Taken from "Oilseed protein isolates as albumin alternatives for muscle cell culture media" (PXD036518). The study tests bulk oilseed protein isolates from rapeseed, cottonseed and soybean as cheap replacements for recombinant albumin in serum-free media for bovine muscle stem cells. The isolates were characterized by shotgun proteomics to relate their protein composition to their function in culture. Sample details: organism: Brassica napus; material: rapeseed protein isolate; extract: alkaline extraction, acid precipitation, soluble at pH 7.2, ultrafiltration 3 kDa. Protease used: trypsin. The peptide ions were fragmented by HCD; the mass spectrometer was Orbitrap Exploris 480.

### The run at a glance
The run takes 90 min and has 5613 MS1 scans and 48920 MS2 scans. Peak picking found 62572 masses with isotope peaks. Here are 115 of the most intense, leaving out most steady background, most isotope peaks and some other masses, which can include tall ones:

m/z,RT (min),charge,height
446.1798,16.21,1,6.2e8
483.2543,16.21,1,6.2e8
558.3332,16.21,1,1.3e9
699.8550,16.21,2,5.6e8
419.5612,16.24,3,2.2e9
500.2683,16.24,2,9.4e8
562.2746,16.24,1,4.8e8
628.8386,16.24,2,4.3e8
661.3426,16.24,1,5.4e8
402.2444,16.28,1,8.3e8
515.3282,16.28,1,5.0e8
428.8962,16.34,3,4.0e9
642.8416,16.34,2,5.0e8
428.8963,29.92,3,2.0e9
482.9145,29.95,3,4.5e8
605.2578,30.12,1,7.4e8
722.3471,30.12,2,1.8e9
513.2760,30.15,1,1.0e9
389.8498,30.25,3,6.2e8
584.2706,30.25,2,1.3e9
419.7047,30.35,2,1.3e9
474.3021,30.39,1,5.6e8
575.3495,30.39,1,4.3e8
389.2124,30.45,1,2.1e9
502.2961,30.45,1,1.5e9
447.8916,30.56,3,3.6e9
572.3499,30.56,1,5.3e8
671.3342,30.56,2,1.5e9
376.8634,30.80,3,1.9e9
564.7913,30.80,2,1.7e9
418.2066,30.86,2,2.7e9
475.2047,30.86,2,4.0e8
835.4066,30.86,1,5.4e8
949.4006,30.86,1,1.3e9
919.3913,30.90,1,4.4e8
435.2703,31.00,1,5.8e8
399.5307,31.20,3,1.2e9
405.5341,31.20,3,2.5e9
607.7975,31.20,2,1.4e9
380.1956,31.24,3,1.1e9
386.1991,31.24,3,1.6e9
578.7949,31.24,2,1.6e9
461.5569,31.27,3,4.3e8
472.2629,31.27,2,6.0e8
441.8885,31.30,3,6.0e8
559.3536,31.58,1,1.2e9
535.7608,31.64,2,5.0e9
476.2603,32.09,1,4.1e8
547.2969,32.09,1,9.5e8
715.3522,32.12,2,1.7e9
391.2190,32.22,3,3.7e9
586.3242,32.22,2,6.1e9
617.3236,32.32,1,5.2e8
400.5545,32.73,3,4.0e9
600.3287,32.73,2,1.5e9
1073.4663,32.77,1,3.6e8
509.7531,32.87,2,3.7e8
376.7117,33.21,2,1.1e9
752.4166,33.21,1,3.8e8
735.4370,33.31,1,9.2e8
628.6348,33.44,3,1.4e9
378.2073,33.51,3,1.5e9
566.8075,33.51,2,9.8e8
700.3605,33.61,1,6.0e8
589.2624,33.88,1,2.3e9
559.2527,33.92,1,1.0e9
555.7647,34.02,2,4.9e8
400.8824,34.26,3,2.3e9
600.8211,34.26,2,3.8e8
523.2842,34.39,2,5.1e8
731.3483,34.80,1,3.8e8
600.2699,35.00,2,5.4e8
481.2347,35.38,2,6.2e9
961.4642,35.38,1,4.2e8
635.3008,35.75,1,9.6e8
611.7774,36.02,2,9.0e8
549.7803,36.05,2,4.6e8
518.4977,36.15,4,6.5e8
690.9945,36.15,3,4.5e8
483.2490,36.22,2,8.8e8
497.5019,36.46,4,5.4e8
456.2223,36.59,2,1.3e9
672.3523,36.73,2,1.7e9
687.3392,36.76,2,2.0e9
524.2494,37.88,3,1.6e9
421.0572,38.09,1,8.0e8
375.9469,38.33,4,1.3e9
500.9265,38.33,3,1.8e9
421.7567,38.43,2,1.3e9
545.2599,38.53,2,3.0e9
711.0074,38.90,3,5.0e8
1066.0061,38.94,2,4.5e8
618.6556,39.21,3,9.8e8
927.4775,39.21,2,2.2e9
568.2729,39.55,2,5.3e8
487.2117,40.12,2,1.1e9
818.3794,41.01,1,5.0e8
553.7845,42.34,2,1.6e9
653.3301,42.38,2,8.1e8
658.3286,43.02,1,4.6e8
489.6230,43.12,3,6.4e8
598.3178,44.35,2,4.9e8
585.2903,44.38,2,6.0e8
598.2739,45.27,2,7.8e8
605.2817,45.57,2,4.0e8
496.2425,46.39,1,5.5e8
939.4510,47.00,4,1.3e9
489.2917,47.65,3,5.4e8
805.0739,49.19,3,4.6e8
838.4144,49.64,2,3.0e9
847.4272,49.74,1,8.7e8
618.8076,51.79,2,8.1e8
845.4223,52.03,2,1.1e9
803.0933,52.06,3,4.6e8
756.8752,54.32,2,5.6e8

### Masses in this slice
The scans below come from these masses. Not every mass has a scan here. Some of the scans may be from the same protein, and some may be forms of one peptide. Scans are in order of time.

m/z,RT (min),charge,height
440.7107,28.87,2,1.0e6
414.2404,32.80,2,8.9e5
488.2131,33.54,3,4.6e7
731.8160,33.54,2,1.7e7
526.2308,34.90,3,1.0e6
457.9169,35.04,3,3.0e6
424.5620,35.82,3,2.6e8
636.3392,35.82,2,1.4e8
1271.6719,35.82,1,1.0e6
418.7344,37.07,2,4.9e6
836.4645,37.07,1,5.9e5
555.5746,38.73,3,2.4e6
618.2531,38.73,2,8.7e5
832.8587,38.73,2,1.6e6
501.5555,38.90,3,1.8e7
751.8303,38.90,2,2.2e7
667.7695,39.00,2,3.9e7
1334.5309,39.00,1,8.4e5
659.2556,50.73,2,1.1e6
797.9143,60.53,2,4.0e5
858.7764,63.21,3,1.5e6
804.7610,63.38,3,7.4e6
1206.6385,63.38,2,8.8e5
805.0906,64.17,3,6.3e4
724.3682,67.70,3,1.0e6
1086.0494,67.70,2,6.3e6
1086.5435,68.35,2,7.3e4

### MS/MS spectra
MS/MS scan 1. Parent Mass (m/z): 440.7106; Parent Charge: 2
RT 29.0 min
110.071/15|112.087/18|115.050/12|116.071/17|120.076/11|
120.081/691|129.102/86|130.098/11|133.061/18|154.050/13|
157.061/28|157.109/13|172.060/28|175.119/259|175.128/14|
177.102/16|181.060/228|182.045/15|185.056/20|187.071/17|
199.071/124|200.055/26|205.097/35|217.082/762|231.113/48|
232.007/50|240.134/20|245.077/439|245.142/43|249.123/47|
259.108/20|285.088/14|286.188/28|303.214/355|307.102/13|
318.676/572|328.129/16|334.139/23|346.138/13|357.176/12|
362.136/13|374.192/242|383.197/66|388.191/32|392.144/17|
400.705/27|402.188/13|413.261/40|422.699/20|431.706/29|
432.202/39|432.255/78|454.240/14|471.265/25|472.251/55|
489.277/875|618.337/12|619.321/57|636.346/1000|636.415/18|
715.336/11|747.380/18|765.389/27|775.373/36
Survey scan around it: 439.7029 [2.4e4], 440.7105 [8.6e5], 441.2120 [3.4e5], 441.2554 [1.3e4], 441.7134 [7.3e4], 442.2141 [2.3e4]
Proposed peptides:
1. DEFGEKR (0.99)
Protein: BnaC04g15710D protein (BnaC04g15710D, A0A078FTS7)
Peak assignments: 175.119 is y1; 303.214 is y2; 432.255 is y3; 489.277 is y4; 245.142 is y4++; 636.346 is y5; 318.676 is y5++; 765.389 is y6; 383.197 is y6++; 245.077 is b2; 392.144 is b3; 157.109 is y1-H2O; 286.188 is y2-NH3; 471.265 is y4-H2O; 472.251 is y4-NH3; 618.337 is y5-H2O; 619.321 is y5-NH3; 747.380 is y6-H2O; 374.192 is y6-H2O++; 217.082 is a2; 431.706 is precursor-H2O++; 432.202 is precursor-NH3++; 177.102 is internal FG-CO; 187.071 is internal GE; 205.097 is internal FG; 334.139 is internal EFG; 112.087 is imm(R-NH3); 120.081 is imm(F)

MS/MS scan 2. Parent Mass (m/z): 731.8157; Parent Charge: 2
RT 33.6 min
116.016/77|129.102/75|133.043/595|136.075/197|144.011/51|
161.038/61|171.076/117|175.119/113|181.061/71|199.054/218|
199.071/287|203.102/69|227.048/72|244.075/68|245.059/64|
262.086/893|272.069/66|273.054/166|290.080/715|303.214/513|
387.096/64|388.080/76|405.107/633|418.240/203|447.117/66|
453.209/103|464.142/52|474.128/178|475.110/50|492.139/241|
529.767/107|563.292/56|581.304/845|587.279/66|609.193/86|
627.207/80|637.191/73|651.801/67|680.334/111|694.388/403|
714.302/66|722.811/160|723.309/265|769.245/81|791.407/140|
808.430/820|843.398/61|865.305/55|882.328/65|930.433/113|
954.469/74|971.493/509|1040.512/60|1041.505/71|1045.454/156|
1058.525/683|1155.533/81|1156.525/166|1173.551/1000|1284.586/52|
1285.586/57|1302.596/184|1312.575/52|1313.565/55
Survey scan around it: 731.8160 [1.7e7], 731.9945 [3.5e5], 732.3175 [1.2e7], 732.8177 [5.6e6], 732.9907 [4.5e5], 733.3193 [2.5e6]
Proposed peptides:
1. C[Carbamidomethyl]EDSYNIYDRK (0.99)
Protein: BnaC04g15710D protein (BnaC04g15710D, A0A078FTS7)
Peak assignments: 303.214 is y2; 418.240 is y3; 581.304 is y4; 694.388 is y5; 808.430 is y6; 971.493 is y7; 1058.525 is y8; 529.767 is y8++; 1173.551 is y9; 587.279 is y9++; 1302.596 is y10; 651.801 is y10++; 290.080 is b2; 405.107 is b3; 492.139 is b4; 769.245 is b6; 882.328 is b7; 129.102 is y1-H2O; 563.292 is y4-H2O; 791.407 is y6-NH3; 954.469 is y7-NH3; 1040.512 is y8-H2O; 1041.505 is y8-NH3; 1155.533 is y9-H2O; 1156.525 is y9-NH3; 1284.586 is y10-H2O; 272.069 is b2-H2O; 387.096 is b3-H2O; 474.128 is b4-H2O; 637.191 is b5-H2O; 865.305 is b7-NH3; 133.043 is a1; 262.086 is a2; 464.142 is a4; 722.811 is precursor-H2O++; 723.309 is precursor-NH3++; 136.075 is imm(Y); 1285.586 is y10-H2O isotope

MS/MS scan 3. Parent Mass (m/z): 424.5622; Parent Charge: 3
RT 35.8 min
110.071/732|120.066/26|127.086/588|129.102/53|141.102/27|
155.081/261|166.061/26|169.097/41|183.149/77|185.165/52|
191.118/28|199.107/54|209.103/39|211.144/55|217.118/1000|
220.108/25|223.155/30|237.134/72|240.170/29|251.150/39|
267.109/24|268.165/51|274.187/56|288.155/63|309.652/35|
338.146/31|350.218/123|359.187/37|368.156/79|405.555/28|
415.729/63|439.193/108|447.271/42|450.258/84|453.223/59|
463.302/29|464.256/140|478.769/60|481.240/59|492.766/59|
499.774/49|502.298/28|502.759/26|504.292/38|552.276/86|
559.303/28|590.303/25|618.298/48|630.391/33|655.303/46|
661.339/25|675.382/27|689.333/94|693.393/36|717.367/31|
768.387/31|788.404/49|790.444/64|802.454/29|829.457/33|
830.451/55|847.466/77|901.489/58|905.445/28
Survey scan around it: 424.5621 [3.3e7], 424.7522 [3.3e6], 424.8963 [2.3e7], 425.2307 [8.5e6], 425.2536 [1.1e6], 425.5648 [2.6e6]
Proposed peptides:
1. GPIVHITEHAPT (0.99)
Protein: BnaC04g15710D protein (BnaC04g15710D, A0A078FTS7)
Peak assignments: 120.066 is y1; 217.118 is y2; 288.155 is y3; 655.303 is y6; 768.387 is y7; 905.445 is y8; 453.223 is y8++; 502.759 is y9++; 559.303 is y10++; 405.555 is y11+++; 155.081 is b2; 268.165 is b3; 504.292 is b5; 847.466 is b8; 492.766 is b9++; 199.107 is y2-H2O; 829.457 is b8-H2O; 127.086 is a2; 240.170 is a3; 141.102 is internal AP-CO; 169.097 is internal AP; 183.149 is internal PI-CO; 209.103 is internal HA; 211.144 is internal PI; 223.155 is internal HI-CO; 237.134 is internal VH; 251.150 is internal HI; 267.109 is internal EH; 338.146 is internal EHA; 350.218 is internal IVH; 368.156 is internal TEH; 439.193 is internal TEHA; 447.271 is internal PIVH; 463.302 is internal IVHI; 481.240 is internal HITE; 110.071 is imm(H)

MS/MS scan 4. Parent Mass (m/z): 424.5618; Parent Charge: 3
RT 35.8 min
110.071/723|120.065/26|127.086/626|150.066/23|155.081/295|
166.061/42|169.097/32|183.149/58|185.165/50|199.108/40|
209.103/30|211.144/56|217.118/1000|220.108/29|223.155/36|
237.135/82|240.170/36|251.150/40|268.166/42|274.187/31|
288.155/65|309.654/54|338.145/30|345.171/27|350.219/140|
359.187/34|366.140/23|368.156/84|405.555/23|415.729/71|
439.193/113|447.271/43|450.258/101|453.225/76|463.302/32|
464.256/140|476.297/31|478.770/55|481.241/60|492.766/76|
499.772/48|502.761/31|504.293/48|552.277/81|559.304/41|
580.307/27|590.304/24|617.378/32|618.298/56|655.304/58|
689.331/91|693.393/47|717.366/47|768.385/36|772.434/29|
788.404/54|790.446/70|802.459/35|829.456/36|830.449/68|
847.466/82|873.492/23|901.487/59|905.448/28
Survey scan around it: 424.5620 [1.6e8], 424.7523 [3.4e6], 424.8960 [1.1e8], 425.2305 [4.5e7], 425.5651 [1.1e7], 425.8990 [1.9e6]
The same precursor as scan 3 and at about the same time. The peaks in common include that scan's y3, y6, y7, y8, y8++, y9++, y10++ and y11+++.
Proposed peptides:
1. GPIVHITEHAPT (0.99)
Protein: BnaC04g15710D protein (BnaC04g15710D, A0A078FTS7)
Peak assignments: 120.065 is y1; 217.118 is y2; 288.155 is y3; 655.304 is y6; 768.385 is y7; 905.448 is y8; 453.225 is y8++; 502.761 is y9++; 559.304 is y10++; 405.555 is y11+++; 155.081 is b2; 268.166 is b3; 504.293 is b5; 617.378 is b6; 847.466 is b8; 492.766 is b9++; 199.108 is y2-H2O; 829.456 is b8-H2O; 127.086 is a2; 240.170 is a3; 476.297 is a5; 169.097 is internal AP; 183.149 is internal PI-CO; 209.103 is internal HA; 211.144 is internal PI; 223.155 is internal HI-CO; 237.135 is internal VH; 251.150 is internal HI; 338.145 is internal EHA; 350.219 is internal IVH; 368.156 is internal TEH; 439.193 is internal TEHA; 447.271 is internal PIVH; 463.302 is internal IVHI; 481.241 is internal HITE; 110.071 is imm(H)

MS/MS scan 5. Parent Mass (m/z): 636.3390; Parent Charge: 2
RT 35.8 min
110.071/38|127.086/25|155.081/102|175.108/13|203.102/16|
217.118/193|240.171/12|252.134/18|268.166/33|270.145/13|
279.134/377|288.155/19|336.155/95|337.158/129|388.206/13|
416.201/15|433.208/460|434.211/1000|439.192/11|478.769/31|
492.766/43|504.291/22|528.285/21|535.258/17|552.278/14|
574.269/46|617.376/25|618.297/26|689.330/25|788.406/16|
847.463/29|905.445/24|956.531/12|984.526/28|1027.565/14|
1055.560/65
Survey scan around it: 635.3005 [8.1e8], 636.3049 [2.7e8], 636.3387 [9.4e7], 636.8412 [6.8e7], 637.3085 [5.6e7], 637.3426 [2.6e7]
Same neutral mass as scan 4, at another charge and at about the same time. The peaks in common include scan 4's b3, b5, b6, b8, b9++, y2, y3 and y8.
Proposed peptides:
1. GPIVHITEHAPT (0.99)
Protein: BnaC04g15710D protein (BnaC04g15710D, A0A078FTS7)
Peak assignments: 217.118 is y2; 288.155 is y3; 905.445 is y8; 155.081 is b2; 268.166 is b3; 504.291 is b5; 617.376 is b6; 847.463 is b8; 984.526 is b9; 492.766 is b9++; 1055.560 is b10; 528.285 is b10++; 270.145 is y3-H2O; 127.086 is a2; 240.171 is a3; 956.531 is a9; 1027.565 is a10; 439.192 is internal TEHA; 110.071 is imm(H)

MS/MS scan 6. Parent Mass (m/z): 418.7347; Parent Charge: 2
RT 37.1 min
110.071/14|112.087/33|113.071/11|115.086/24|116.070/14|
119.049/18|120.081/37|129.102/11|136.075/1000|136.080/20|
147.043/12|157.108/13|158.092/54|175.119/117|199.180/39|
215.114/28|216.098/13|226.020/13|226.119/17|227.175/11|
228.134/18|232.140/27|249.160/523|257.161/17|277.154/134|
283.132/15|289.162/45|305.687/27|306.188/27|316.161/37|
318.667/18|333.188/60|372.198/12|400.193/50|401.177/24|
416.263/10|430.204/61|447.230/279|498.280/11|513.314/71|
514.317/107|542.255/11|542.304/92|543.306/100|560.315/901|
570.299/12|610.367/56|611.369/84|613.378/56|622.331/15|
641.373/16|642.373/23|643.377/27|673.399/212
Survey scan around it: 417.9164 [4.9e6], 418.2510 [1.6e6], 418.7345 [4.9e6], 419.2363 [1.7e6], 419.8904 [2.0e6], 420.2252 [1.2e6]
Proposed peptides:
1. YLLNTGR (0.99)
Protein: BnaC04g15710D protein (BnaC04g15710D, A0A078FTS7)
Peak assignments: 175.119 is y1; 232.140 is y2; 333.188 is y3; 447.230 is y4; 560.315 is y5; 673.399 is y6; 277.154 is b2; 157.108 is y1-H2O; 158.092 is y1-NH3; 215.114 is y2-NH3; 316.161 is y3-NH3; 430.204 is y4-NH3; 542.304 is y5-H2O; 249.160 is a2; 199.180 is internal LL-CO; 216.098 is internal NT; 227.175 is internal LL; 228.134 is internal LN; 112.087 is imm(R-NH3); 136.075 is imm(Y)

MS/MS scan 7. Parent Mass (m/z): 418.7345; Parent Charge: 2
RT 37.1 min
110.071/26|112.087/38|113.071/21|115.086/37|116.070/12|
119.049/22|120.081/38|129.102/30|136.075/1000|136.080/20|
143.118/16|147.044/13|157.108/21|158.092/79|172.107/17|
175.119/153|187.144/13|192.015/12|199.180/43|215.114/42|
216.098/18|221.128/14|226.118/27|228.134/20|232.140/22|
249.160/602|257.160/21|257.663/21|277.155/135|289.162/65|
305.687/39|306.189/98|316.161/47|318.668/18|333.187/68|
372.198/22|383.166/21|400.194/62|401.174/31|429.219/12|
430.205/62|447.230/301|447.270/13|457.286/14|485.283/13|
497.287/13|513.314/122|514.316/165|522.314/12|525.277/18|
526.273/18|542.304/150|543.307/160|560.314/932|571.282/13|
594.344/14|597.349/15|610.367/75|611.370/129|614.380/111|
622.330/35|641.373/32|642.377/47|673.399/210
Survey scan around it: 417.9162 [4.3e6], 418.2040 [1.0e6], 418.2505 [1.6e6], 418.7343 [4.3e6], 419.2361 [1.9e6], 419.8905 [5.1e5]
Same precursor as scan 6 and at about the same time. The peaks in common include scan 6's b2, y1, y2, y3, y4, y5 and y6.
Proposed peptides:
1. YLLNTGR (0.99)
Protein: BnaC04g15710D protein (BnaC04g15710D, A0A078FTS7)
Peak assignments: 175.119 is y1; 232.140 is y2; 333.187 is y3; 447.230 is y4; 560.314 is y5; 673.399 is y6; 277.155 is b2; 157.108 is y1-H2O; 158.092 is y1-NH3; 215.114 is y2-NH3; 316.161 is y3-NH3; 429.219 is y4-H2O; 430.205 is y4-NH3; 542.304 is y5-H2O; 249.160 is a2; 216.098 is internal NT; 228.134 is internal LN; 112.087 is imm(R-NH3); 136.075 is imm(Y)

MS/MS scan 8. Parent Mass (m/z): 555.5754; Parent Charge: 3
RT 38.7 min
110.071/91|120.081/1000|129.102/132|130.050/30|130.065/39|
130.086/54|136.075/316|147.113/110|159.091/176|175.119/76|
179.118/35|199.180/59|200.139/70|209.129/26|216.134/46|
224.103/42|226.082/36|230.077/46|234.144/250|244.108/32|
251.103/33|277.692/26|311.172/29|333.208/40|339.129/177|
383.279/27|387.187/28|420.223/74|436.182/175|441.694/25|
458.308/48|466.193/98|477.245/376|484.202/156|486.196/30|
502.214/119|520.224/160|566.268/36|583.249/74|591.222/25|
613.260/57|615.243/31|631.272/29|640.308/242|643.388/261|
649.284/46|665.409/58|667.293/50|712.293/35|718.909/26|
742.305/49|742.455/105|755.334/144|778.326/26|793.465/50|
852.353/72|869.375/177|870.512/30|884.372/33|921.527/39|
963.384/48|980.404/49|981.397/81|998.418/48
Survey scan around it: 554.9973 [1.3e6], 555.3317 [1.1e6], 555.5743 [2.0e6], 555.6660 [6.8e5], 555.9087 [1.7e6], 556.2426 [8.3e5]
Proposed peptides:
1. K[Hex]NDFENDYGWSK (0.90)
Protein: BnaC04g15710D protein (BnaC04g15710D, A0A078FTS7)
Peak assignments: 147.113 is y1; 234.144 is y2; 420.223 is y3; 477.245 is y4; 640.308 is y5; 755.334 is y6; 869.375 is y7; 998.418 is y8; 520.224 is b3; 667.293 is b4; 129.102 is y1-H2O; 130.086 is y1-NH3; 216.134 is y2-H2O; 852.353 is y7-NH3; 980.404 is y8-H2O; 981.397 is y8-NH3; 387.187 is b2-H2O; 502.214 is b3-H2O; 649.284 is b4-H2O; 778.326 is b5-H2O; 230.077 is internal ND; 244.108 is internal GW; 120.081 is imm(F); 136.075 is imm(Y); 159.091 is imm(W)

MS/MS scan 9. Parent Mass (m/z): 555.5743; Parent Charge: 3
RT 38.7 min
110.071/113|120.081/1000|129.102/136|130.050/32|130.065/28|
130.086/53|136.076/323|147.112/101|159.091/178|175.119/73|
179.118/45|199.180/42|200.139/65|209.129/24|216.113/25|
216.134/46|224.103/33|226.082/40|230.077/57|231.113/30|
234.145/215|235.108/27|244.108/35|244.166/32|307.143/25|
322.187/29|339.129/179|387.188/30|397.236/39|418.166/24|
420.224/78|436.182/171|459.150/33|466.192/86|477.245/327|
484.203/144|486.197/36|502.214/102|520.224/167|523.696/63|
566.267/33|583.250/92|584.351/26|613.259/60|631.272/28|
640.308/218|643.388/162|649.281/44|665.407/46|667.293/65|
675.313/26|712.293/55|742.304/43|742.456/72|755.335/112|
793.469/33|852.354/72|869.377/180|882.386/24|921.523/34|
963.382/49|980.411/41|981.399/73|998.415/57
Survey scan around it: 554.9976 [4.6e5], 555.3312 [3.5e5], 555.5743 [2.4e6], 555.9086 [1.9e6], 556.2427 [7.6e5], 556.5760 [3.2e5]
Same precursor as scan 8 and at about the same time. Shared peaks include scan 8's y1, y2, y3, y4, y5, y6, y7 and y8.
Proposed peptides:
1. K[Hex]NDFENDYGWSK (0.90)
Protein: BnaC04g15710D protein (BnaC04g15710D, A0A078FTS7)
Peak assignments: 147.112 is y1; 234.145 is y2; 420.224 is y3; 477.245 is y4; 640.308 is y5; 755.335 is y6; 869.377 is y7; 998.415 is y8; 520.224 is b3; 667.293 is b4; 129.102 is y1-H2O; 130.086 is y1-NH3; 216.134 is y2-H2O; 852.354 is y7-NH3; 980.411 is y8-H2O; 981.399 is y8-NH3; 387.188 is b2-H2O; 502.214 is b3-H2O; 649.281 is b4-H2O; 216.113 is internal GW-CO; 230.077 is internal ND; 244.108 is internal GW; 120.081 is imm(F); 136.076 is imm(Y); 159.091 is imm(W)

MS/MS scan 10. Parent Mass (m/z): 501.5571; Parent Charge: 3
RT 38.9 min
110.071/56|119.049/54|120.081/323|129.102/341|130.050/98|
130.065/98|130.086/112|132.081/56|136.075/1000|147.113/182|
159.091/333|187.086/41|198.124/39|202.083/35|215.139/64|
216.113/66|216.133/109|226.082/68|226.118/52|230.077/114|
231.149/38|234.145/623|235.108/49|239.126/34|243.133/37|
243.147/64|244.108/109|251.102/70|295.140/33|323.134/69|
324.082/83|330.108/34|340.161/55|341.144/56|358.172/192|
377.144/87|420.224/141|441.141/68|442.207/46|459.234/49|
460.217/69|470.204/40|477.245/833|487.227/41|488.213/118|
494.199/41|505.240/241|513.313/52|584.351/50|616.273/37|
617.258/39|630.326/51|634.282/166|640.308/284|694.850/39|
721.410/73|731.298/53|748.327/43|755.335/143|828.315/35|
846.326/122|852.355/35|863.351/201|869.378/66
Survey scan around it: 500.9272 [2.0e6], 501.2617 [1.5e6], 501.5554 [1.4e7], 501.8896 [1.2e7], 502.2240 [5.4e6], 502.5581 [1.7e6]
Against scan 9, the neutral mass is about 162.05 Da lighter. Recurring here: scan 9's y1, y2, y3, y4, y5, y6 and y7. Moved by the same mass: that scan's b3 to 358.172, b4 to 505.240.
Proposed peptides:
1. KNDFENDYGWSK (0.99)
Protein: BnaC04g15710D protein (BnaC04g15710D, A0A078FTS7)
Peak assignments: 147.113 is y1; 234.145 is y2; 420.224 is y3; 477.245 is y4; 239.126 is y4++; 640.308 is y5; 755.335 is y6; 869.378 is y7; 243.147 is b2; 358.172 is b3; 505.240 is b4; 634.282 is b5; 748.327 is b6; 863.351 is b7; 129.102 is y1-H2O; 130.086 is y1-NH3; 216.133 is y2-H2O; 459.234 is y4-H2O; 460.217 is y4-NH3; 852.355 is y7-NH3; 226.118 is b2-NH3; 340.161 is b3-H2O; 341.144 is b3-NH3; 487.227 is b4-H2O; 488.213 is b4-NH3; 616.273 is b5-H2O; 617.258 is b5-NH3; 731.298 is b6-NH3; 846.326 is b7-NH3; 202.083 is internal ND-CO; 216.113 is internal GW-CO; 230.077 is internal ND; 244.108 is internal GW; 377.144 is internal NDF; 494.199 is internal YGWS; 120.081 is imm(F); 136.075 is imm(Y); 159.091 is imm(W)

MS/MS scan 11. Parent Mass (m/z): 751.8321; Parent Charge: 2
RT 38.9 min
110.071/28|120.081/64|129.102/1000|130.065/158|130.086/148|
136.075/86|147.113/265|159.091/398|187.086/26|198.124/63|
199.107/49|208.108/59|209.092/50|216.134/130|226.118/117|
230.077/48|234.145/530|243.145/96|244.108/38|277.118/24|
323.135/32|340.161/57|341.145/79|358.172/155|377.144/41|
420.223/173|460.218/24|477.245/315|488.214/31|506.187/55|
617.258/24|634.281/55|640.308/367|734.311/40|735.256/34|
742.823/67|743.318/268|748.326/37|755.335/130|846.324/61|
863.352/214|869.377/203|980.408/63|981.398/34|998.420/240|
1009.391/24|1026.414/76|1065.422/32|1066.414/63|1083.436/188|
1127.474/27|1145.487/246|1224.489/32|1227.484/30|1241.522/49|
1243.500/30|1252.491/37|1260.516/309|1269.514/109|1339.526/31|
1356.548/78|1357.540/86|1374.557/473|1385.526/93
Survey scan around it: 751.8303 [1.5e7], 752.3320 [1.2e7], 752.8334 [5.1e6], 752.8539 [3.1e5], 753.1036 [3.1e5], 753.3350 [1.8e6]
The same neutral mass as scan 10, at another charge and at about the same time. The peaks in common include scan 10's b7, y1, y2, y3, y4, y5, y6 and y7.
Proposed peptides:
1. KNDFENDYGWSK (0.99)
Protein: BnaC04g15710D protein (BnaC04g15710D, A0A078FTS7)
Peak assignments: 147.113 is y1; 234.145 is y2; 420.223 is y3; 477.245 is y4; 640.308 is y5; 755.335 is y6; 869.377 is y7; 998.420 is y8; 1145.487 is y9; 1260.516 is y10; 1374.557 is y11; 243.145 is b2; 358.172 is b3; 634.281 is b5; 748.326 is b6; 863.352 is b7; 1026.414 is b8; 1083.436 is b9; 1269.514 is b10; 1356.548 is b11; 129.102 is y1-H2O; 130.086 is y1-NH3; 216.134 is y2-H2O; 460.218 is y4-NH3; 980.408 is y8-H2O; 981.398 is y8-NH3; 1127.474 is y9-H2O; 1357.540 is y11-NH3; 226.118 is b2-NH3; 340.161 is b3-H2O; 341.145 is b3-NH3; 488.214 is b4-NH3; 617.258 is b5-NH3; 846.324 is b7-NH3; 1009.391 is b8-NH3; 1065.422 is b9-H2O; 1066.414 is b9-NH3; 1252.491 is b10-NH3; 1339.526 is b11-NH3; 1241.522 is a10; 742.823 is precursor-H2O++; 743.318 is precursor-NH3++; 230.077 is internal ND; 244.108 is internal GW; 277.118 is internal FE; 377.144 is internal NDF; 506.187 is internal NDFE; 120.081 is imm(F); 136.075 is imm(Y); 159.091 is imm(W)

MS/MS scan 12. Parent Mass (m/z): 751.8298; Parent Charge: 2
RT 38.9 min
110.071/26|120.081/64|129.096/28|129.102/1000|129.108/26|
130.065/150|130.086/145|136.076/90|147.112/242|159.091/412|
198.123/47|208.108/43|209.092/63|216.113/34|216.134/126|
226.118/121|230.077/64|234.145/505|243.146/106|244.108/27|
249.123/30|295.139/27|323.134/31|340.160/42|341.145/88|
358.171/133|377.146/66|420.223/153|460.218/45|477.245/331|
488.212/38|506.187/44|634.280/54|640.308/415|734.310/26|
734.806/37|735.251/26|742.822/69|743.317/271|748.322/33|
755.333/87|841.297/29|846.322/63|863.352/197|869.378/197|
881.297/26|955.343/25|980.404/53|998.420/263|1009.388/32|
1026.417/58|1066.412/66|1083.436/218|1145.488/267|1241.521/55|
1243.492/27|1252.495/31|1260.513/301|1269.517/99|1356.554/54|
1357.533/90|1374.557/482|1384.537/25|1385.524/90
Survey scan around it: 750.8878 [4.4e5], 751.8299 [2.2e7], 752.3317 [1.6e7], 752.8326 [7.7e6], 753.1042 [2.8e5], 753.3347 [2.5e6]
Same neutral mass as scan 10, in a different charge state and at about the same time. Recurring here: scan 10's b7, y1, y2, y3, y4, y5, y6 and y7.
Proposed peptides:
1. KNDFENDYGWSK (0.99)
Protein: BnaC04g15710D protein (BnaC04g15710D, A0A078FTS7)
Peak assignments: 147.112 is y1; 234.145 is y2; 420.223 is y3; 477.245 is y4; 640.308 is y5; 755.333 is y6; 869.378 is y7; 998.420 is y8; 1145.488 is y9; 1260.513 is y10; 1374.557 is y11; 243.146 is b2; 358.171 is b3; 634.280 is b5; 748.322 is b6; 863.352 is b7; 1026.417 is b8; 1083.436 is b9; 1269.517 is b10; 1356.554 is b11; 129.102 is y1-H2O; 130.086 is y1-NH3; 216.134 is y2-H2O; 460.218 is y4-NH3; 980.404 is y8-H2O; 1243.492 is y10-NH3; 1357.533 is y11-NH3; 226.118 is b2-NH3; 340.160 is b3-H2O; 341.145 is b3-NH3; 488.212 is b4-NH3; 846.322 is b7-NH3; 1009.388 is b8-NH3; 1066.412 is b9-NH3; 1252.495 is b10-NH3; 1241.521 is a10; 742.822 is precursor-H2O++; 743.317 is precursor-NH3++; 216.113 is internal GW-CO; 230.077 is internal ND; 244.108 is internal GW; 377.146 is internal NDF; 506.187 is internal NDFE; 120.081 is imm(F); 136.076 is imm(Y); 159.091 is imm(W)

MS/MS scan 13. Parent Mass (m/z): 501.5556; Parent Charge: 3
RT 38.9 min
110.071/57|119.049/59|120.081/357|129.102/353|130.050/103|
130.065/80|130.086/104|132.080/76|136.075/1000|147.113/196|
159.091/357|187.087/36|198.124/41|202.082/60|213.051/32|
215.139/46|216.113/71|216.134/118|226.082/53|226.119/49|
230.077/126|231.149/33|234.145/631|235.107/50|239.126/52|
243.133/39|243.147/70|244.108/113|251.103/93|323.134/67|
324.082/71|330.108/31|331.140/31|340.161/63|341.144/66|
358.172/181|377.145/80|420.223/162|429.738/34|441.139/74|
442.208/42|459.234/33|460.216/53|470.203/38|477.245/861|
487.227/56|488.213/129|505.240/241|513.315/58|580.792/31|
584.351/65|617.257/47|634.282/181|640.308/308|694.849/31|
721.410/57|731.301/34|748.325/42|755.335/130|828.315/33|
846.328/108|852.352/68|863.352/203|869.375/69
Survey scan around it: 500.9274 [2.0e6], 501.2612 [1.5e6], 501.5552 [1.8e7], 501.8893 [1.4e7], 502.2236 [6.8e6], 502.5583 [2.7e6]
Same neutral mass as scan 12, at another charge and at about the same time. Recurring here: scan 12's b7, y1, y2, y3, y4, y5, y6 and y7.
Proposed peptides:
1. KNDFENDYGWSK (0.99)
Protein: BnaC04g15710D protein (BnaC04g15710D, A0A078FTS7)
Peak assignments: 147.113 is y1; 234.145 is y2; 420.223 is y3; 477.245 is y4; 239.126 is y4++; 640.308 is y5; 755.335 is y6; 869.375 is y7; 243.147 is b2; 358.172 is b3; 505.240 is b4; 634.282 is b5; 748.325 is b6; 863.352 is b7; 129.102 is y1-H2O; 130.086 is y1-NH3; 216.134 is y2-H2O; 459.234 is y4-H2O; 460.216 is y4-NH3; 852.352 is y7-NH3; 226.119 is b2-NH3; 340.161 is b3-H2O; 341.144 is b3-NH3; 487.227 is b4-H2O; 488.213 is b4-NH3; 617.257 is b5-NH3; 731.301 is b6-NH3; 846.328 is b7-NH3; 202.082 is internal ND-CO; 216.113 is internal GW-CO; 230.077 is internal ND; 244.108 is internal GW; 331.140 is internal GWS; 377.145 is internal NDF; 120.081 is imm(F); 136.075 is imm(Y); 159.091 is imm(W)

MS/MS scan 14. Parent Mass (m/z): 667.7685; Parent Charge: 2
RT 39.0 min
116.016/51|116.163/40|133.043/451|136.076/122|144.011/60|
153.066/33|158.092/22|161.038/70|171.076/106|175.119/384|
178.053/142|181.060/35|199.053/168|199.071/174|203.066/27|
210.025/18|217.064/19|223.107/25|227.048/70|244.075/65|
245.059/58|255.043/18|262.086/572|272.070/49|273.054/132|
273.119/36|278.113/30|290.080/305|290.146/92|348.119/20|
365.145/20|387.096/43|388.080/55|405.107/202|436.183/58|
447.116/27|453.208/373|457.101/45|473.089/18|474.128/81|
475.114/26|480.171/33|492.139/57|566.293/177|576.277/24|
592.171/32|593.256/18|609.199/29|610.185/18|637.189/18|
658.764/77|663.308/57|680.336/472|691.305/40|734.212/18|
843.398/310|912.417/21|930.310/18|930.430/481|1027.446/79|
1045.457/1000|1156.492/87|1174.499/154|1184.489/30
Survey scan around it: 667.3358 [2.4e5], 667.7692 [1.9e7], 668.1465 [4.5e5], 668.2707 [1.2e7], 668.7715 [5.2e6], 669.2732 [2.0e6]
Against scan 2, this peptide measures about 128.09 Da lighter. The peaks in common include scan 2's b2, b3 and b4. Moved by the same mass: that scan's y2 to 175.119 (y1 here), y3 to 290.146 (y2 here), y4 to 453.208 (y3 here), y5 to 566.293 (y4 here), y6 to 680.336 (y5 here).
Proposed peptides:
1. C[Carbamidomethyl]EDSYNIYDR (0.99)
Protein: BnaC04g15710D protein (BnaC04g15710D, A0A078FTS7)
Peak assignments: 175.119 is y1; 290.146 is y2; 453.208 is y3; 566.293 is y4; 680.336 is y5; 843.398 is y6; 930.430 is y7; 1045.457 is y8; 1174.499 is y9; 290.080 is b2; 405.107 is b3; 492.139 is b4; 158.092 is y1-NH3; 273.119 is y2-NH3; 436.183 is y3-NH3; 663.308 is y5-NH3; 912.417 is y7-H2O; 1027.446 is y8-H2O; 1156.492 is y9-H2O; 272.070 is b2-H2O; 387.096 is b3-H2O; 474.128 is b4-H2O; 637.189 is b5-H2O; 133.043 is a1; 262.086 is a2; 658.764 is precursor-H2O++; 203.066 is internal DS; 278.113 is internal YN; 365.145 is internal SYN; 480.171 is internal DSYN; 136.076 is imm(Y)

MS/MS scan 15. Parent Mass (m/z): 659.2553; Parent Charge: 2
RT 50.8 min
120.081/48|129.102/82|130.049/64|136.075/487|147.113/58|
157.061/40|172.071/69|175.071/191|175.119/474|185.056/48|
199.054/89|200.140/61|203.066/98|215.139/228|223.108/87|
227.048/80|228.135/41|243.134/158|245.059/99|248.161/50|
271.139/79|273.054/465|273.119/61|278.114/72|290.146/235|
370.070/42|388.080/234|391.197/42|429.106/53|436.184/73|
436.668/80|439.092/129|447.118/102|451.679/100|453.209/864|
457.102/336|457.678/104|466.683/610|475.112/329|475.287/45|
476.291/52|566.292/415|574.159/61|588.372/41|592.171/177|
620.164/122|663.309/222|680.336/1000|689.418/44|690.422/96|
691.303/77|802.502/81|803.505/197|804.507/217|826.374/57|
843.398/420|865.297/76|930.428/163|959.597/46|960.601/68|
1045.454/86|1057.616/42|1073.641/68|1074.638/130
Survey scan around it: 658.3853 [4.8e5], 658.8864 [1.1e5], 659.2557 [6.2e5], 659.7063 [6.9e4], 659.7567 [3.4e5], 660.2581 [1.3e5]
Against scan 14, this peptide measures about 17.03 Da lighter. Shared peaks include that scan's y1, y2, y3, y4, y5, y6, y7 and y8. Moved by the same mass: that scan's b2 to 273.054, b3 to 388.080, b4 to 475.112.
Proposed peptides:
1. C[Pyro-carbamidomethyl]EDSYNIYDR (0.75)
Protein: BnaC04g15710D protein (BnaC04g15710D, A0A078FTS7), if the peptide is right
Peak assignments: 175.119 is y1; 290.146 is y2; 453.209 is y3; 566.292 is y4; 680.336 is y5; 843.398 is y6; 930.428 is y7; 1045.454 is y8; 273.054 is b2; 388.080 is b3; 475.112 is b4; 865.297 is b7; 273.119 is y2-NH3; 436.184 is y3-NH3; 663.309 is y5-NH3; 826.374 is y6-NH3; 370.070 is b3-H2O; 457.102 is b4-H2O; 620.164 is b5-H2O; 245.059 is a2; 447.118 is a4; 175.071 is internal DS-CO; 185.056 is internal DS-H2O; 200.140 is internal NI-CO; 203.066 is internal DS; 228.135 is internal NI; 278.114 is internal YN; 391.197 is internal YNI; 136.075 is imm(Y)

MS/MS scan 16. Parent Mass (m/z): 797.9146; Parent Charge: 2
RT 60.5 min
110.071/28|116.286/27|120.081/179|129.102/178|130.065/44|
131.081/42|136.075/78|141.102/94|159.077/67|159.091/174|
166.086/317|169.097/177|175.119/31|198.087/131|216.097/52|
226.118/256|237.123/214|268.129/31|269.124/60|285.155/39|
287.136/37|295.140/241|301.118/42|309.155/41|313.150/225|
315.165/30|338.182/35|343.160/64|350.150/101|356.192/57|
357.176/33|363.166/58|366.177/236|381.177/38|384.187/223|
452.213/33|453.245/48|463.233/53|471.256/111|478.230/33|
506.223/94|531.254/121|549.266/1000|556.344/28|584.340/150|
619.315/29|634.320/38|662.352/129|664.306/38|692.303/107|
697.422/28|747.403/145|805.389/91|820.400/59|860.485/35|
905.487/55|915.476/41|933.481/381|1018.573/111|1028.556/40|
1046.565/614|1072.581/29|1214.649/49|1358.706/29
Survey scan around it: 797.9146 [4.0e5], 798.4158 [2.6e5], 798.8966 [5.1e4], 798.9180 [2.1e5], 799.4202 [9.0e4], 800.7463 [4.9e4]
Proposed peptides:
1. LKGGDIYWIPAGSAF (0.99)
Protein: BnaC04g15710D protein (BnaC04g15710D, A0A078FTS7)
Peak assignments: 166.086 is y1; 237.123 is y2; 381.177 is y4; 452.213 is y5; 549.266 is y6; 662.352 is y7; 471.256 is b5; 584.340 is b6; 747.403 is b7; 933.481 is b8; 1046.565 is b9; 1214.649 is b11; 1358.706 is b13; 363.166 is y4-H2O; 531.254 is y6-H2O; 453.245 is b5-H2O; 915.476 is b8-H2O; 1028.556 is b9-H2O; 556.344 is a6; 905.487 is a8; 1018.573 is a9; 131.081 is internal SA-CO; 141.102 is internal PA-CO; 159.077 is internal SA; 169.097 is internal PA; 198.087 is internal AGS-H2O; 216.097 is internal AGS; 226.118 is internal PAG; 287.136 is internal AGSA; 313.150 is internal PAGS; 343.160 is internal GGDI; 350.150 is internal YW; 384.187 is internal PAGSA; 463.233 is internal IYW; 120.081 is imm(F); 136.075 is imm(Y); 159.091 is imm(W)

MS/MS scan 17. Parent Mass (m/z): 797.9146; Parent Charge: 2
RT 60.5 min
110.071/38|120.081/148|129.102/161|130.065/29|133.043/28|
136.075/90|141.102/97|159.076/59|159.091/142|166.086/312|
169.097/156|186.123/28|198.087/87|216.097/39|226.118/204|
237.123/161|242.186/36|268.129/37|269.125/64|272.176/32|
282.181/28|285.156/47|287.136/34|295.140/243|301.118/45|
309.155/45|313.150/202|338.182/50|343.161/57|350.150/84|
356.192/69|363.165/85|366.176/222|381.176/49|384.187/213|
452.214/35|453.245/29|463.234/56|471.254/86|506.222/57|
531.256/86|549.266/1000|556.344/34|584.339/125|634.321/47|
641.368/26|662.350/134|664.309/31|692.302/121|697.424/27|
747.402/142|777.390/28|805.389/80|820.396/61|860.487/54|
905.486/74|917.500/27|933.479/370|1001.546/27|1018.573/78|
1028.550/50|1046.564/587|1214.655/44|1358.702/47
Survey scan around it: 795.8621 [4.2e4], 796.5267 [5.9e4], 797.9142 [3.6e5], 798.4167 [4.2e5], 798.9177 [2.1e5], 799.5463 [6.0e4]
The same precursor as scan 16 and at about the same time. Shared peaks include scan 16's b11, b13, y1, y2, y4, y5, y6 and y7.
Proposed peptides:
1. LKGGDIYWIPAGSAF (0.99)
Protein: BnaC04g15710D protein (BnaC04g15710D, A0A078FTS7)
Peak assignments: 166.086 is y1; 237.123 is y2; 381.176 is y4; 452.214 is y5; 549.266 is y6; 662.350 is y7; 242.186 is b2; 471.254 is b5; 584.339 is b6; 747.402 is b7; 933.479 is b8; 1046.564 is b9; 1214.655 is b11; 1358.702 is b13; 363.165 is y4-H2O; 531.256 is y6-H2O; 282.181 is b3-NH3; 453.245 is b5-H2O; 1028.550 is b9-H2O; 556.344 is a6; 905.486 is a8; 1018.573 is a9; 141.102 is internal PA-CO; 159.076 is internal SA; 169.097 is internal PA; 186.123 is internal KG; 198.087 is internal AGS-H2O; 216.097 is internal AGS; 226.118 is internal PAG; 287.136 is internal AGSA; 313.150 is internal PAGS; 343.161 is internal GGDI; 350.150 is internal YW; 384.187 is internal PAGSA; 463.234 is internal IYW; 120.081 is imm(F); 136.075 is imm(Y); 159.091 is imm(W)

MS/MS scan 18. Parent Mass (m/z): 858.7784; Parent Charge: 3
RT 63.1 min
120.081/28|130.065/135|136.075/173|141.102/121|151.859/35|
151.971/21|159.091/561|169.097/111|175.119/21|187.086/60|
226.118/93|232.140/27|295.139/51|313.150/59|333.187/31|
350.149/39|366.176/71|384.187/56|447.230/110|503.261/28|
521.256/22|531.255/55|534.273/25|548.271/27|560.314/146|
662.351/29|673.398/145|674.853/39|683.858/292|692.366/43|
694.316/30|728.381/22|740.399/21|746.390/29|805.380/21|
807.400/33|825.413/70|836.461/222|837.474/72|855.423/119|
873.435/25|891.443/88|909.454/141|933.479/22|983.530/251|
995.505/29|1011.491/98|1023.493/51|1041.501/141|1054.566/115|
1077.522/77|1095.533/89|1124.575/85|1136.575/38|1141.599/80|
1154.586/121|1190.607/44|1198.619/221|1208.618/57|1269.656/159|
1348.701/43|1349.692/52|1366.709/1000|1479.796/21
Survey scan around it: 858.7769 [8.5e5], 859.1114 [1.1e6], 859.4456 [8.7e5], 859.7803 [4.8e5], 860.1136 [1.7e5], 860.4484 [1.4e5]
Compared with scan 6, the neutral mass is about 1737.86 Da heavier. The peaks in common include that scan's y1, y2, y3, y4, y5 and y6.
Proposed peptides:
1. LK[Hex]GGDIYWIPAGSAFYLLNTGR (0.80)
Protein: BnaC04g15710D protein (BnaC04g15710D, A0A078FTS7), if the peptide is right
Peak assignments: 175.119 is y1; 232.140 is y2; 333.187 is y3; 447.230 is y4; 560.314 is y5; 673.398 is y6; 836.461 is y7; 983.530 is y8; 1054.566 is y9; 1141.599 is y10; 1198.619 is y11; 1269.656 is y12; 1366.709 is y13; 683.858 is y13++; 1479.796 is y14; 740.399 is y14++; 746.390 is b6; 909.454 is b7; 1095.533 is b8; 548.271 is b8++; 1208.618 is b9; 1124.575 is y10-NH3; 1348.701 is y13-H2O; 1349.692 is y13-NH3; 674.853 is y13-H2O++; 728.381 is b6-H2O; 891.443 is b7-H2O; 1077.522 is b8-H2O; 1190.607 is b9-H2O; 141.102 is internal PA-CO; 169.097 is internal PA; 226.118 is internal PAG; 313.150 is internal PAGS; 350.149 is internal YW; 384.187 is internal PAGSA; 531.255 is internal PAGSAF; 120.081 is imm(F); 136.075 is imm(Y); 159.091 is imm(W)

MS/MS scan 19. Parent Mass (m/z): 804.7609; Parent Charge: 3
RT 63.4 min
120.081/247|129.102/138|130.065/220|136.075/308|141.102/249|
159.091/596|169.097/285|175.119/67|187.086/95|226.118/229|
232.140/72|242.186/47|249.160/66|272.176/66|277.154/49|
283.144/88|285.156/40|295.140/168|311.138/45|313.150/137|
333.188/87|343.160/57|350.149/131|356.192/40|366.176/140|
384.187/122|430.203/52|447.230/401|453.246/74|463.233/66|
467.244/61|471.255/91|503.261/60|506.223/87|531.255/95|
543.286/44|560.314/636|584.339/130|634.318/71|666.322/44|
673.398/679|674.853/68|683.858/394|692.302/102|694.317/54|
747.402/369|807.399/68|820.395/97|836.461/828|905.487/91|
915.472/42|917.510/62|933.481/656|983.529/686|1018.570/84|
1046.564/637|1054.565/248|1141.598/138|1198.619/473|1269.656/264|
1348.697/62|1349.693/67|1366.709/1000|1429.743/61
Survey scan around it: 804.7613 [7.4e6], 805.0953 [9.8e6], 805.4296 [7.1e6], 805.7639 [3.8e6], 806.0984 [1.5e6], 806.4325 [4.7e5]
Compared with scan 16, this peptide measures about 817.45 Da heavier. The peaks in common include that scan's b5, b6, b7, b8 and b9. Shifted by that mass: scan 16's y1 to 983.529 (y8 here), y2 to 1054.565 (y9 here), y4 to 1198.619 (y11 here), y5 to 1269.656 (y12 here), y6 to 1366.709 (y13 here).
Proposed peptides:
1. LKGGDIYWIPAGSAFYLLNTGR (0.99)
Protein: BnaC04g15710D protein (BnaC04g15710D, A0A078FTS7)
Peak assignments: 175.119 is y1; 232.140 is y2; 333.188 is y3; 447.230 is y4; 560.314 is y5; 673.398 is y6; 836.461 is y7; 983.529 is y8; 1054.565 is y9; 1141.598 is y10; 1198.619 is y11; 1269.656 is y12; 1366.709 is y13; 683.858 is y13++; 242.186 is b2; 471.255 is b5; 584.339 is b6; 747.402 is b7; 933.481 is b8; 467.244 is b8++; 1046.564 is b9; 1429.743 is b14; 430.203 is y4-NH3; 543.286 is y5-NH3; 1348.697 is y13-H2O; 1349.693 is y13-NH3; 674.853 is y13-H2O++; 141.102 is b3-H2O++; 453.246 is b5-H2O; 915.472 is b8-H2O; 905.487 is a8; 1018.570 is a9; 169.097 is internal PA; 226.118 is internal PAG; 249.160 is internal IY-CO; 277.154 is internal IY; 283.144 is internal FY-CO; 311.138 is internal FY; 313.150 is internal PAGS; 343.160 is internal GGDI; 350.149 is internal YW; 384.187 is internal PAGSA; 463.233 is internal IYW; 531.255 is internal PAGSAF; 120.081 is imm(F); 136.075 is imm(Y); 159.091 is imm(W)

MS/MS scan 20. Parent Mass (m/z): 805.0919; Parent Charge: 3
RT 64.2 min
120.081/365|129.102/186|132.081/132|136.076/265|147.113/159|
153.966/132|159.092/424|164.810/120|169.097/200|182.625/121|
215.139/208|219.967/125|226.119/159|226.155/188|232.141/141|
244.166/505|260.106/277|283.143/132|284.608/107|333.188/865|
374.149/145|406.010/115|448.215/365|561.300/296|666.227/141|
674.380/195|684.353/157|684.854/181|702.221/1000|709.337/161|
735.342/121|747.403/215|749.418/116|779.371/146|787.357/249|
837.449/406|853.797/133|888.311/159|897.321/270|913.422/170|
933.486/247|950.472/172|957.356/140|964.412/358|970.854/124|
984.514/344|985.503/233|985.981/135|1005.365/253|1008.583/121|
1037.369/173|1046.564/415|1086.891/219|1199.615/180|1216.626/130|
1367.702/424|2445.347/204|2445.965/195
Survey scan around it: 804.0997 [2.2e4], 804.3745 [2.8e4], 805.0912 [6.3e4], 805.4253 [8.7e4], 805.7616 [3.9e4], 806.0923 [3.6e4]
Compared with scan 19, this peptide measures about 0.99 Da heavier. The peaks in common include scan 19's b7, b8, b9, y2 and y3. Shifted by that mass: scan 19's y4 to 448.215, y5 to 561.300, y6 to 674.380, y7 to 837.449, y8 to 984.514.
Proposed peptides:
1. LKGGDIYWIPAGSAFYLLN[Deamidated]TGR (0.99)
Protein: BnaC04g15710D protein (BnaC04g15710D, A0A078FTS7)
Peak assignments: 232.141 is y2; 333.188 is y3; 448.215 is y4; 561.300 is y5; 674.380 is y6; 837.449 is y7; 984.514 is y8; 1199.615 is y11; 1367.702 is y13; 684.353 is y13++; 747.403 is b7; 933.486 is b8; 1046.564 is b9; 226.119 is internal PAG; 120.081 is imm(F); 136.076 is imm(Y); 159.092 is imm(W); 684.854 is y13++ isotope

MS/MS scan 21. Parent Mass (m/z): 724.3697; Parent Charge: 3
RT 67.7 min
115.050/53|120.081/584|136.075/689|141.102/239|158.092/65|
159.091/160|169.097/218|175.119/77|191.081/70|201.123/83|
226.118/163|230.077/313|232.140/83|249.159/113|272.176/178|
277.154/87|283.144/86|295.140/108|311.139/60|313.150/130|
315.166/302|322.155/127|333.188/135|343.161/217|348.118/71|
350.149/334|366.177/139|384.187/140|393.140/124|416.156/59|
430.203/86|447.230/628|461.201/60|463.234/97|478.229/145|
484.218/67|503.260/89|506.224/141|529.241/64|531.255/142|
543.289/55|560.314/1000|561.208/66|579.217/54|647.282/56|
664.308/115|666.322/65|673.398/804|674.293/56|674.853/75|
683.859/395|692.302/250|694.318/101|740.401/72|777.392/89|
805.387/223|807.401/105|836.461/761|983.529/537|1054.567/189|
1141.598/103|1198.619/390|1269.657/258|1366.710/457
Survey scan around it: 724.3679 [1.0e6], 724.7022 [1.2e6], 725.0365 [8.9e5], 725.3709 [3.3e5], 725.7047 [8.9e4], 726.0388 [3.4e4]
Compared with scan 19, the neutral mass is about 241.17 Da lighter. Shared peaks include that scan's y7, y8, y9, y10, y11, y12, y13 and y13++. Shifted by that mass: scan 19's b5 to 230.077 (b3 here), b6 to 343.161 (b4 here), b7 to 506.224 (b5 here), b8 to 692.302 (b6 here), b9 to 805.387 (b7 here).
Proposed peptides:
1. GGDIYWIPAGSAFYLLNTGR (0.99)
Protein: BnaC04g15710D protein (BnaC04g15710D, A0A078FTS7)
Peak assignments: 175.119 is y1; 232.140 is y2; 333.188 is y3; 447.230 is y4; 560.314 is y5; 673.398 is y6; 836.461 is y7; 983.529 is y8; 1054.567 is y9; 1141.598 is y10; 1198.619 is y11; 1269.657 is y12; 1366.710 is y13; 683.859 is y13++; 740.401 is y14++; 115.050 is b2; 230.077 is b3; 343.161 is b4; 506.224 is b5; 692.302 is b6; 805.387 is b7; 158.092 is y1-NH3; 430.203 is y4-NH3; 543.289 is y5-NH3; 674.853 is y13-H2O++; 674.293 is b6-H2O; 315.166 is a4; 478.229 is a5; 664.308 is a6; 777.392 is a7; 141.102 is internal PA-CO; 169.097 is internal PA; 226.118 is internal PAG; 249.159 is internal IY-CO; 277.154 is internal IY; 283.144 is internal FY-CO; 311.139 is internal FY; 313.150 is internal PAGS; 322.155 is internal YW-CO; 350.149 is internal YW; 384.187 is internal PAGSA; 463.234 is internal IYW; 531.255 is internal PAGSAF; 120.081 is imm(F); 136.075 is imm(Y); 159.091 is imm(W)

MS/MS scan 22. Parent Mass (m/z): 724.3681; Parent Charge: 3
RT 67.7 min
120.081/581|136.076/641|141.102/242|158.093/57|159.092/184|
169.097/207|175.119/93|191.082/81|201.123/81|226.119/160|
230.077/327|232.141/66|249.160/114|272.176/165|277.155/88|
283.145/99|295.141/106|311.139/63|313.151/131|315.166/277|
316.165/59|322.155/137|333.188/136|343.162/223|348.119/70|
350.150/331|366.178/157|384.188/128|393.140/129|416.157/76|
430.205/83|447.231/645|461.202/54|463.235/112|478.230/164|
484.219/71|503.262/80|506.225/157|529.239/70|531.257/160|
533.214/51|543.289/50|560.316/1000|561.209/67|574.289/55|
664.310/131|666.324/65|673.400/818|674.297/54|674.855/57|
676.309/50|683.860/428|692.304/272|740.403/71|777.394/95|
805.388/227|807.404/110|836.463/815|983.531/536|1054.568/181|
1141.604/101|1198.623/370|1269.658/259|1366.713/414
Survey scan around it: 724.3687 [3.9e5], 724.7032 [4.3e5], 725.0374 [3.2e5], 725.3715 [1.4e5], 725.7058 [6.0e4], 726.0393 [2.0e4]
The same precursor as scan 21 and at about the same time. The peaks in common include scan 21's y8, y9, y10, y11, y12, y13, y13++ and y14++.
Proposed peptides:
1. GGDIYWIPAGSAFYLLNTGR (0.99)
Protein: BnaC04g15710D protein (BnaC04g15710D, A0A078FTS7)
Peak assignments: 175.119 is y1; 232.141 is y2; 333.188 is y3; 447.231 is y4; 560.316 is y5; 673.400 is y6; 836.463 is y7; 983.531 is y8; 1054.568 is y9; 1141.604 is y10; 1198.623 is y11; 1269.658 is y12; 1366.713 is y13; 683.860 is y13++; 740.403 is y14++; 230.077 is b3; 343.162 is b4; 506.225 is b5; 692.304 is b6; 805.388 is b7; 158.093 is y1-NH3; 316.165 is y3-NH3; 430.205 is y4-NH3; 543.289 is y5-NH3; 674.855 is y13-H2O++; 674.297 is b6-H2O; 315.166 is a4; 478.230 is a5; 664.310 is a6; 777.394 is a7; 141.102 is internal PA-CO; 169.097 is internal PA; 226.119 is internal PAG; 249.160 is internal IY-CO; 277.155 is internal IY; 283.145 is internal FY-CO; 311.139 is internal FY; 313.151 is internal PAGS; 322.155 is internal YW-CO; 350.150 is internal YW; 384.188 is internal PAGSA; 463.235 is internal IYW; 531.257 is internal PAGSAF; 120.081 is imm(F); 136.076 is imm(Y); 159.092 is imm(W)

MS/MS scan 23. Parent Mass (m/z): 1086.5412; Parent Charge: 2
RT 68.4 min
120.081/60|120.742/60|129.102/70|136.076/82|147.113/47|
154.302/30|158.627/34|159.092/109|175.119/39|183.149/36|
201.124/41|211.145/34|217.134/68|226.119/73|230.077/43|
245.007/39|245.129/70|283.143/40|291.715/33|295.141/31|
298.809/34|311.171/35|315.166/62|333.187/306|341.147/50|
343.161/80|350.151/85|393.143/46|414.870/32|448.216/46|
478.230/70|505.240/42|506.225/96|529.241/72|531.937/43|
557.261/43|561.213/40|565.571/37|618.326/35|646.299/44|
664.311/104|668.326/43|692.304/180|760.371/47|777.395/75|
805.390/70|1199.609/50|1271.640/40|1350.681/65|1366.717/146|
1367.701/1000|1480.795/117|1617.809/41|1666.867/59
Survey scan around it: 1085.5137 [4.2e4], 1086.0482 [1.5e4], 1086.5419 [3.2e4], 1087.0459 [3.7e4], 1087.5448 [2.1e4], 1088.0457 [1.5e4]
Relative to scan 21, this peptide measures about 0.98 Da heavier. Recurring here: scan 21's b3, b4, b5, b6, b7, y1 and y3. Moved by the same mass: that scan's y4 to 448.216, y11 to 1199.609, y13 to 1367.701.
Proposed peptides:
1. GGDIYWIPAGSAFYLLN[Deamidated]TGR (0.90)
Protein: BnaC04g15710D protein (BnaC04g15710D, A0A078FTS7)
Peak assignments: 175.119 is y1; 333.187 is y3; 448.216 is y4; 1199.609 is y11; 1367.701 is y13; 1480.795 is y14; 1666.867 is y15; 230.077 is b3; 343.161 is b4; 506.225 is b5; 692.304 is b6; 805.390 is b7; 1350.681 is y13-NH3; 315.166 is a4; 478.230 is a5; 664.311 is a6; 777.395 is a7; 183.149 is internal IP-CO; 211.145 is internal IP; 226.119 is internal PAG; 350.151 is internal YW; 120.081 is imm(F); 136.076 is imm(Y); 159.092 is imm(W)

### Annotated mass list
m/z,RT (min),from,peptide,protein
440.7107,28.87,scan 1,DEFGEKR,BnaC04g15710D protein (A0A078FTS7)
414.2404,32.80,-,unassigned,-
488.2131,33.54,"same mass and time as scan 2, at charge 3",C[Carbamidomethyl]EDSYNIYDRK,BnaC04g15710D protein (A0A078FTS7)
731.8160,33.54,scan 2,C[Carbamidomethyl]EDSYNIYDRK,BnaC04g15710D protein (A0A078FTS7)
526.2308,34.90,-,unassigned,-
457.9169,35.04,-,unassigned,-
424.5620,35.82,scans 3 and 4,GPIVHITEHAPT,BnaC04g15710D protein (A0A078FTS7)
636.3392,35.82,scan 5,GPIVHITEHAPT,BnaC04g15710D protein (A0A078FTS7)
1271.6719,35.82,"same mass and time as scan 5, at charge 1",GPIVHITEHAPT,BnaC04g15710D protein (A0A078FTS7)
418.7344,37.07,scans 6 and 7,YLLNTGR,BnaC04g15710D protein (A0A078FTS7)
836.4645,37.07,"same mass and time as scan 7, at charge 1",YLLNTGR,BnaC04g15710D protein (A0A078FTS7)
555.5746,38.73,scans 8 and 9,K[Hex]NDFENDYGWSK,BnaC04g15710D protein (A0A078FTS7)
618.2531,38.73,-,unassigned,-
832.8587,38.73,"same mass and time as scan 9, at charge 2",K[Hex]NDFENDYGWSK,BnaC04g15710D protein (A0A078FTS7)
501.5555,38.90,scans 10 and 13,KNDFENDYGWSK,BnaC04g15710D protein (A0A078FTS7)
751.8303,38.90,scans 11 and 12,KNDFENDYGWSK,BnaC04g15710D protein (A0A078FTS7)
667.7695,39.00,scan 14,C[Carbamidomethyl]EDSYNIYDR,BnaC04g15710D protein (A0A078FTS7)
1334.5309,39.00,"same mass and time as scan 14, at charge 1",C[Carbamidomethyl]EDSYNIYDR,BnaC04g15710D protein (A0A078FTS7)
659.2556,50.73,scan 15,C[Pyro-carbamidomethyl]EDSYNIYDR (uncertain),"BnaC04g15710D protein (A0A078FTS7), if the peptide is right"
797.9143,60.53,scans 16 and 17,LKGGDIYWIPAGSAF,BnaC04g15710D protein (A0A078FTS7)
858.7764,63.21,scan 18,LK[Hex]GGDIYWIPAGSAFYLLNTGR (uncertain),"BnaC04g15710D protein (A0A078FTS7), if the peptide is right"
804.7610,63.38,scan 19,LKGGDIYWIPAGSAFYLLNTGR,BnaC04g15710D protein (A0A078FTS7)
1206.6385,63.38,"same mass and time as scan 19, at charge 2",LKGGDIYWIPAGSAFYLLNTGR,BnaC04g15710D protein (A0A078FTS7)
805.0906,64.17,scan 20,LKGGDIYWIPAGSAFYLLN[Deamidated]TGR,BnaC04g15710D protein (A0A078FTS7)
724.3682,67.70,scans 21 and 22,GGDIYWIPAGSAFYLLNTGR,BnaC04g15710D protein (A0A078FTS7)
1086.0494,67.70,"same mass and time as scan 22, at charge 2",GGDIYWIPAGSAFYLLNTGR,BnaC04g15710D protein (A0A078FTS7)
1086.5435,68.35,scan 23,GGDIYWIPAGSAFYLLN[Deamidated]TGR,BnaC04g15710D protein (A0A078FTS7)

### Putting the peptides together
- Scans 1, 2, 3, 4, 5, 6, 7, 8, 9, 10, 11, 12, 13, 14, 16, 17, 19, 20, 21, 22 and 23: 9 peptides of BnaC04g15710D protein (BnaC04g15710D, A0A078FTS7). These scans cover residues 120-148, 211-222 and 284-305 of its 472 residues. Scans 15 and 18 may belong here too.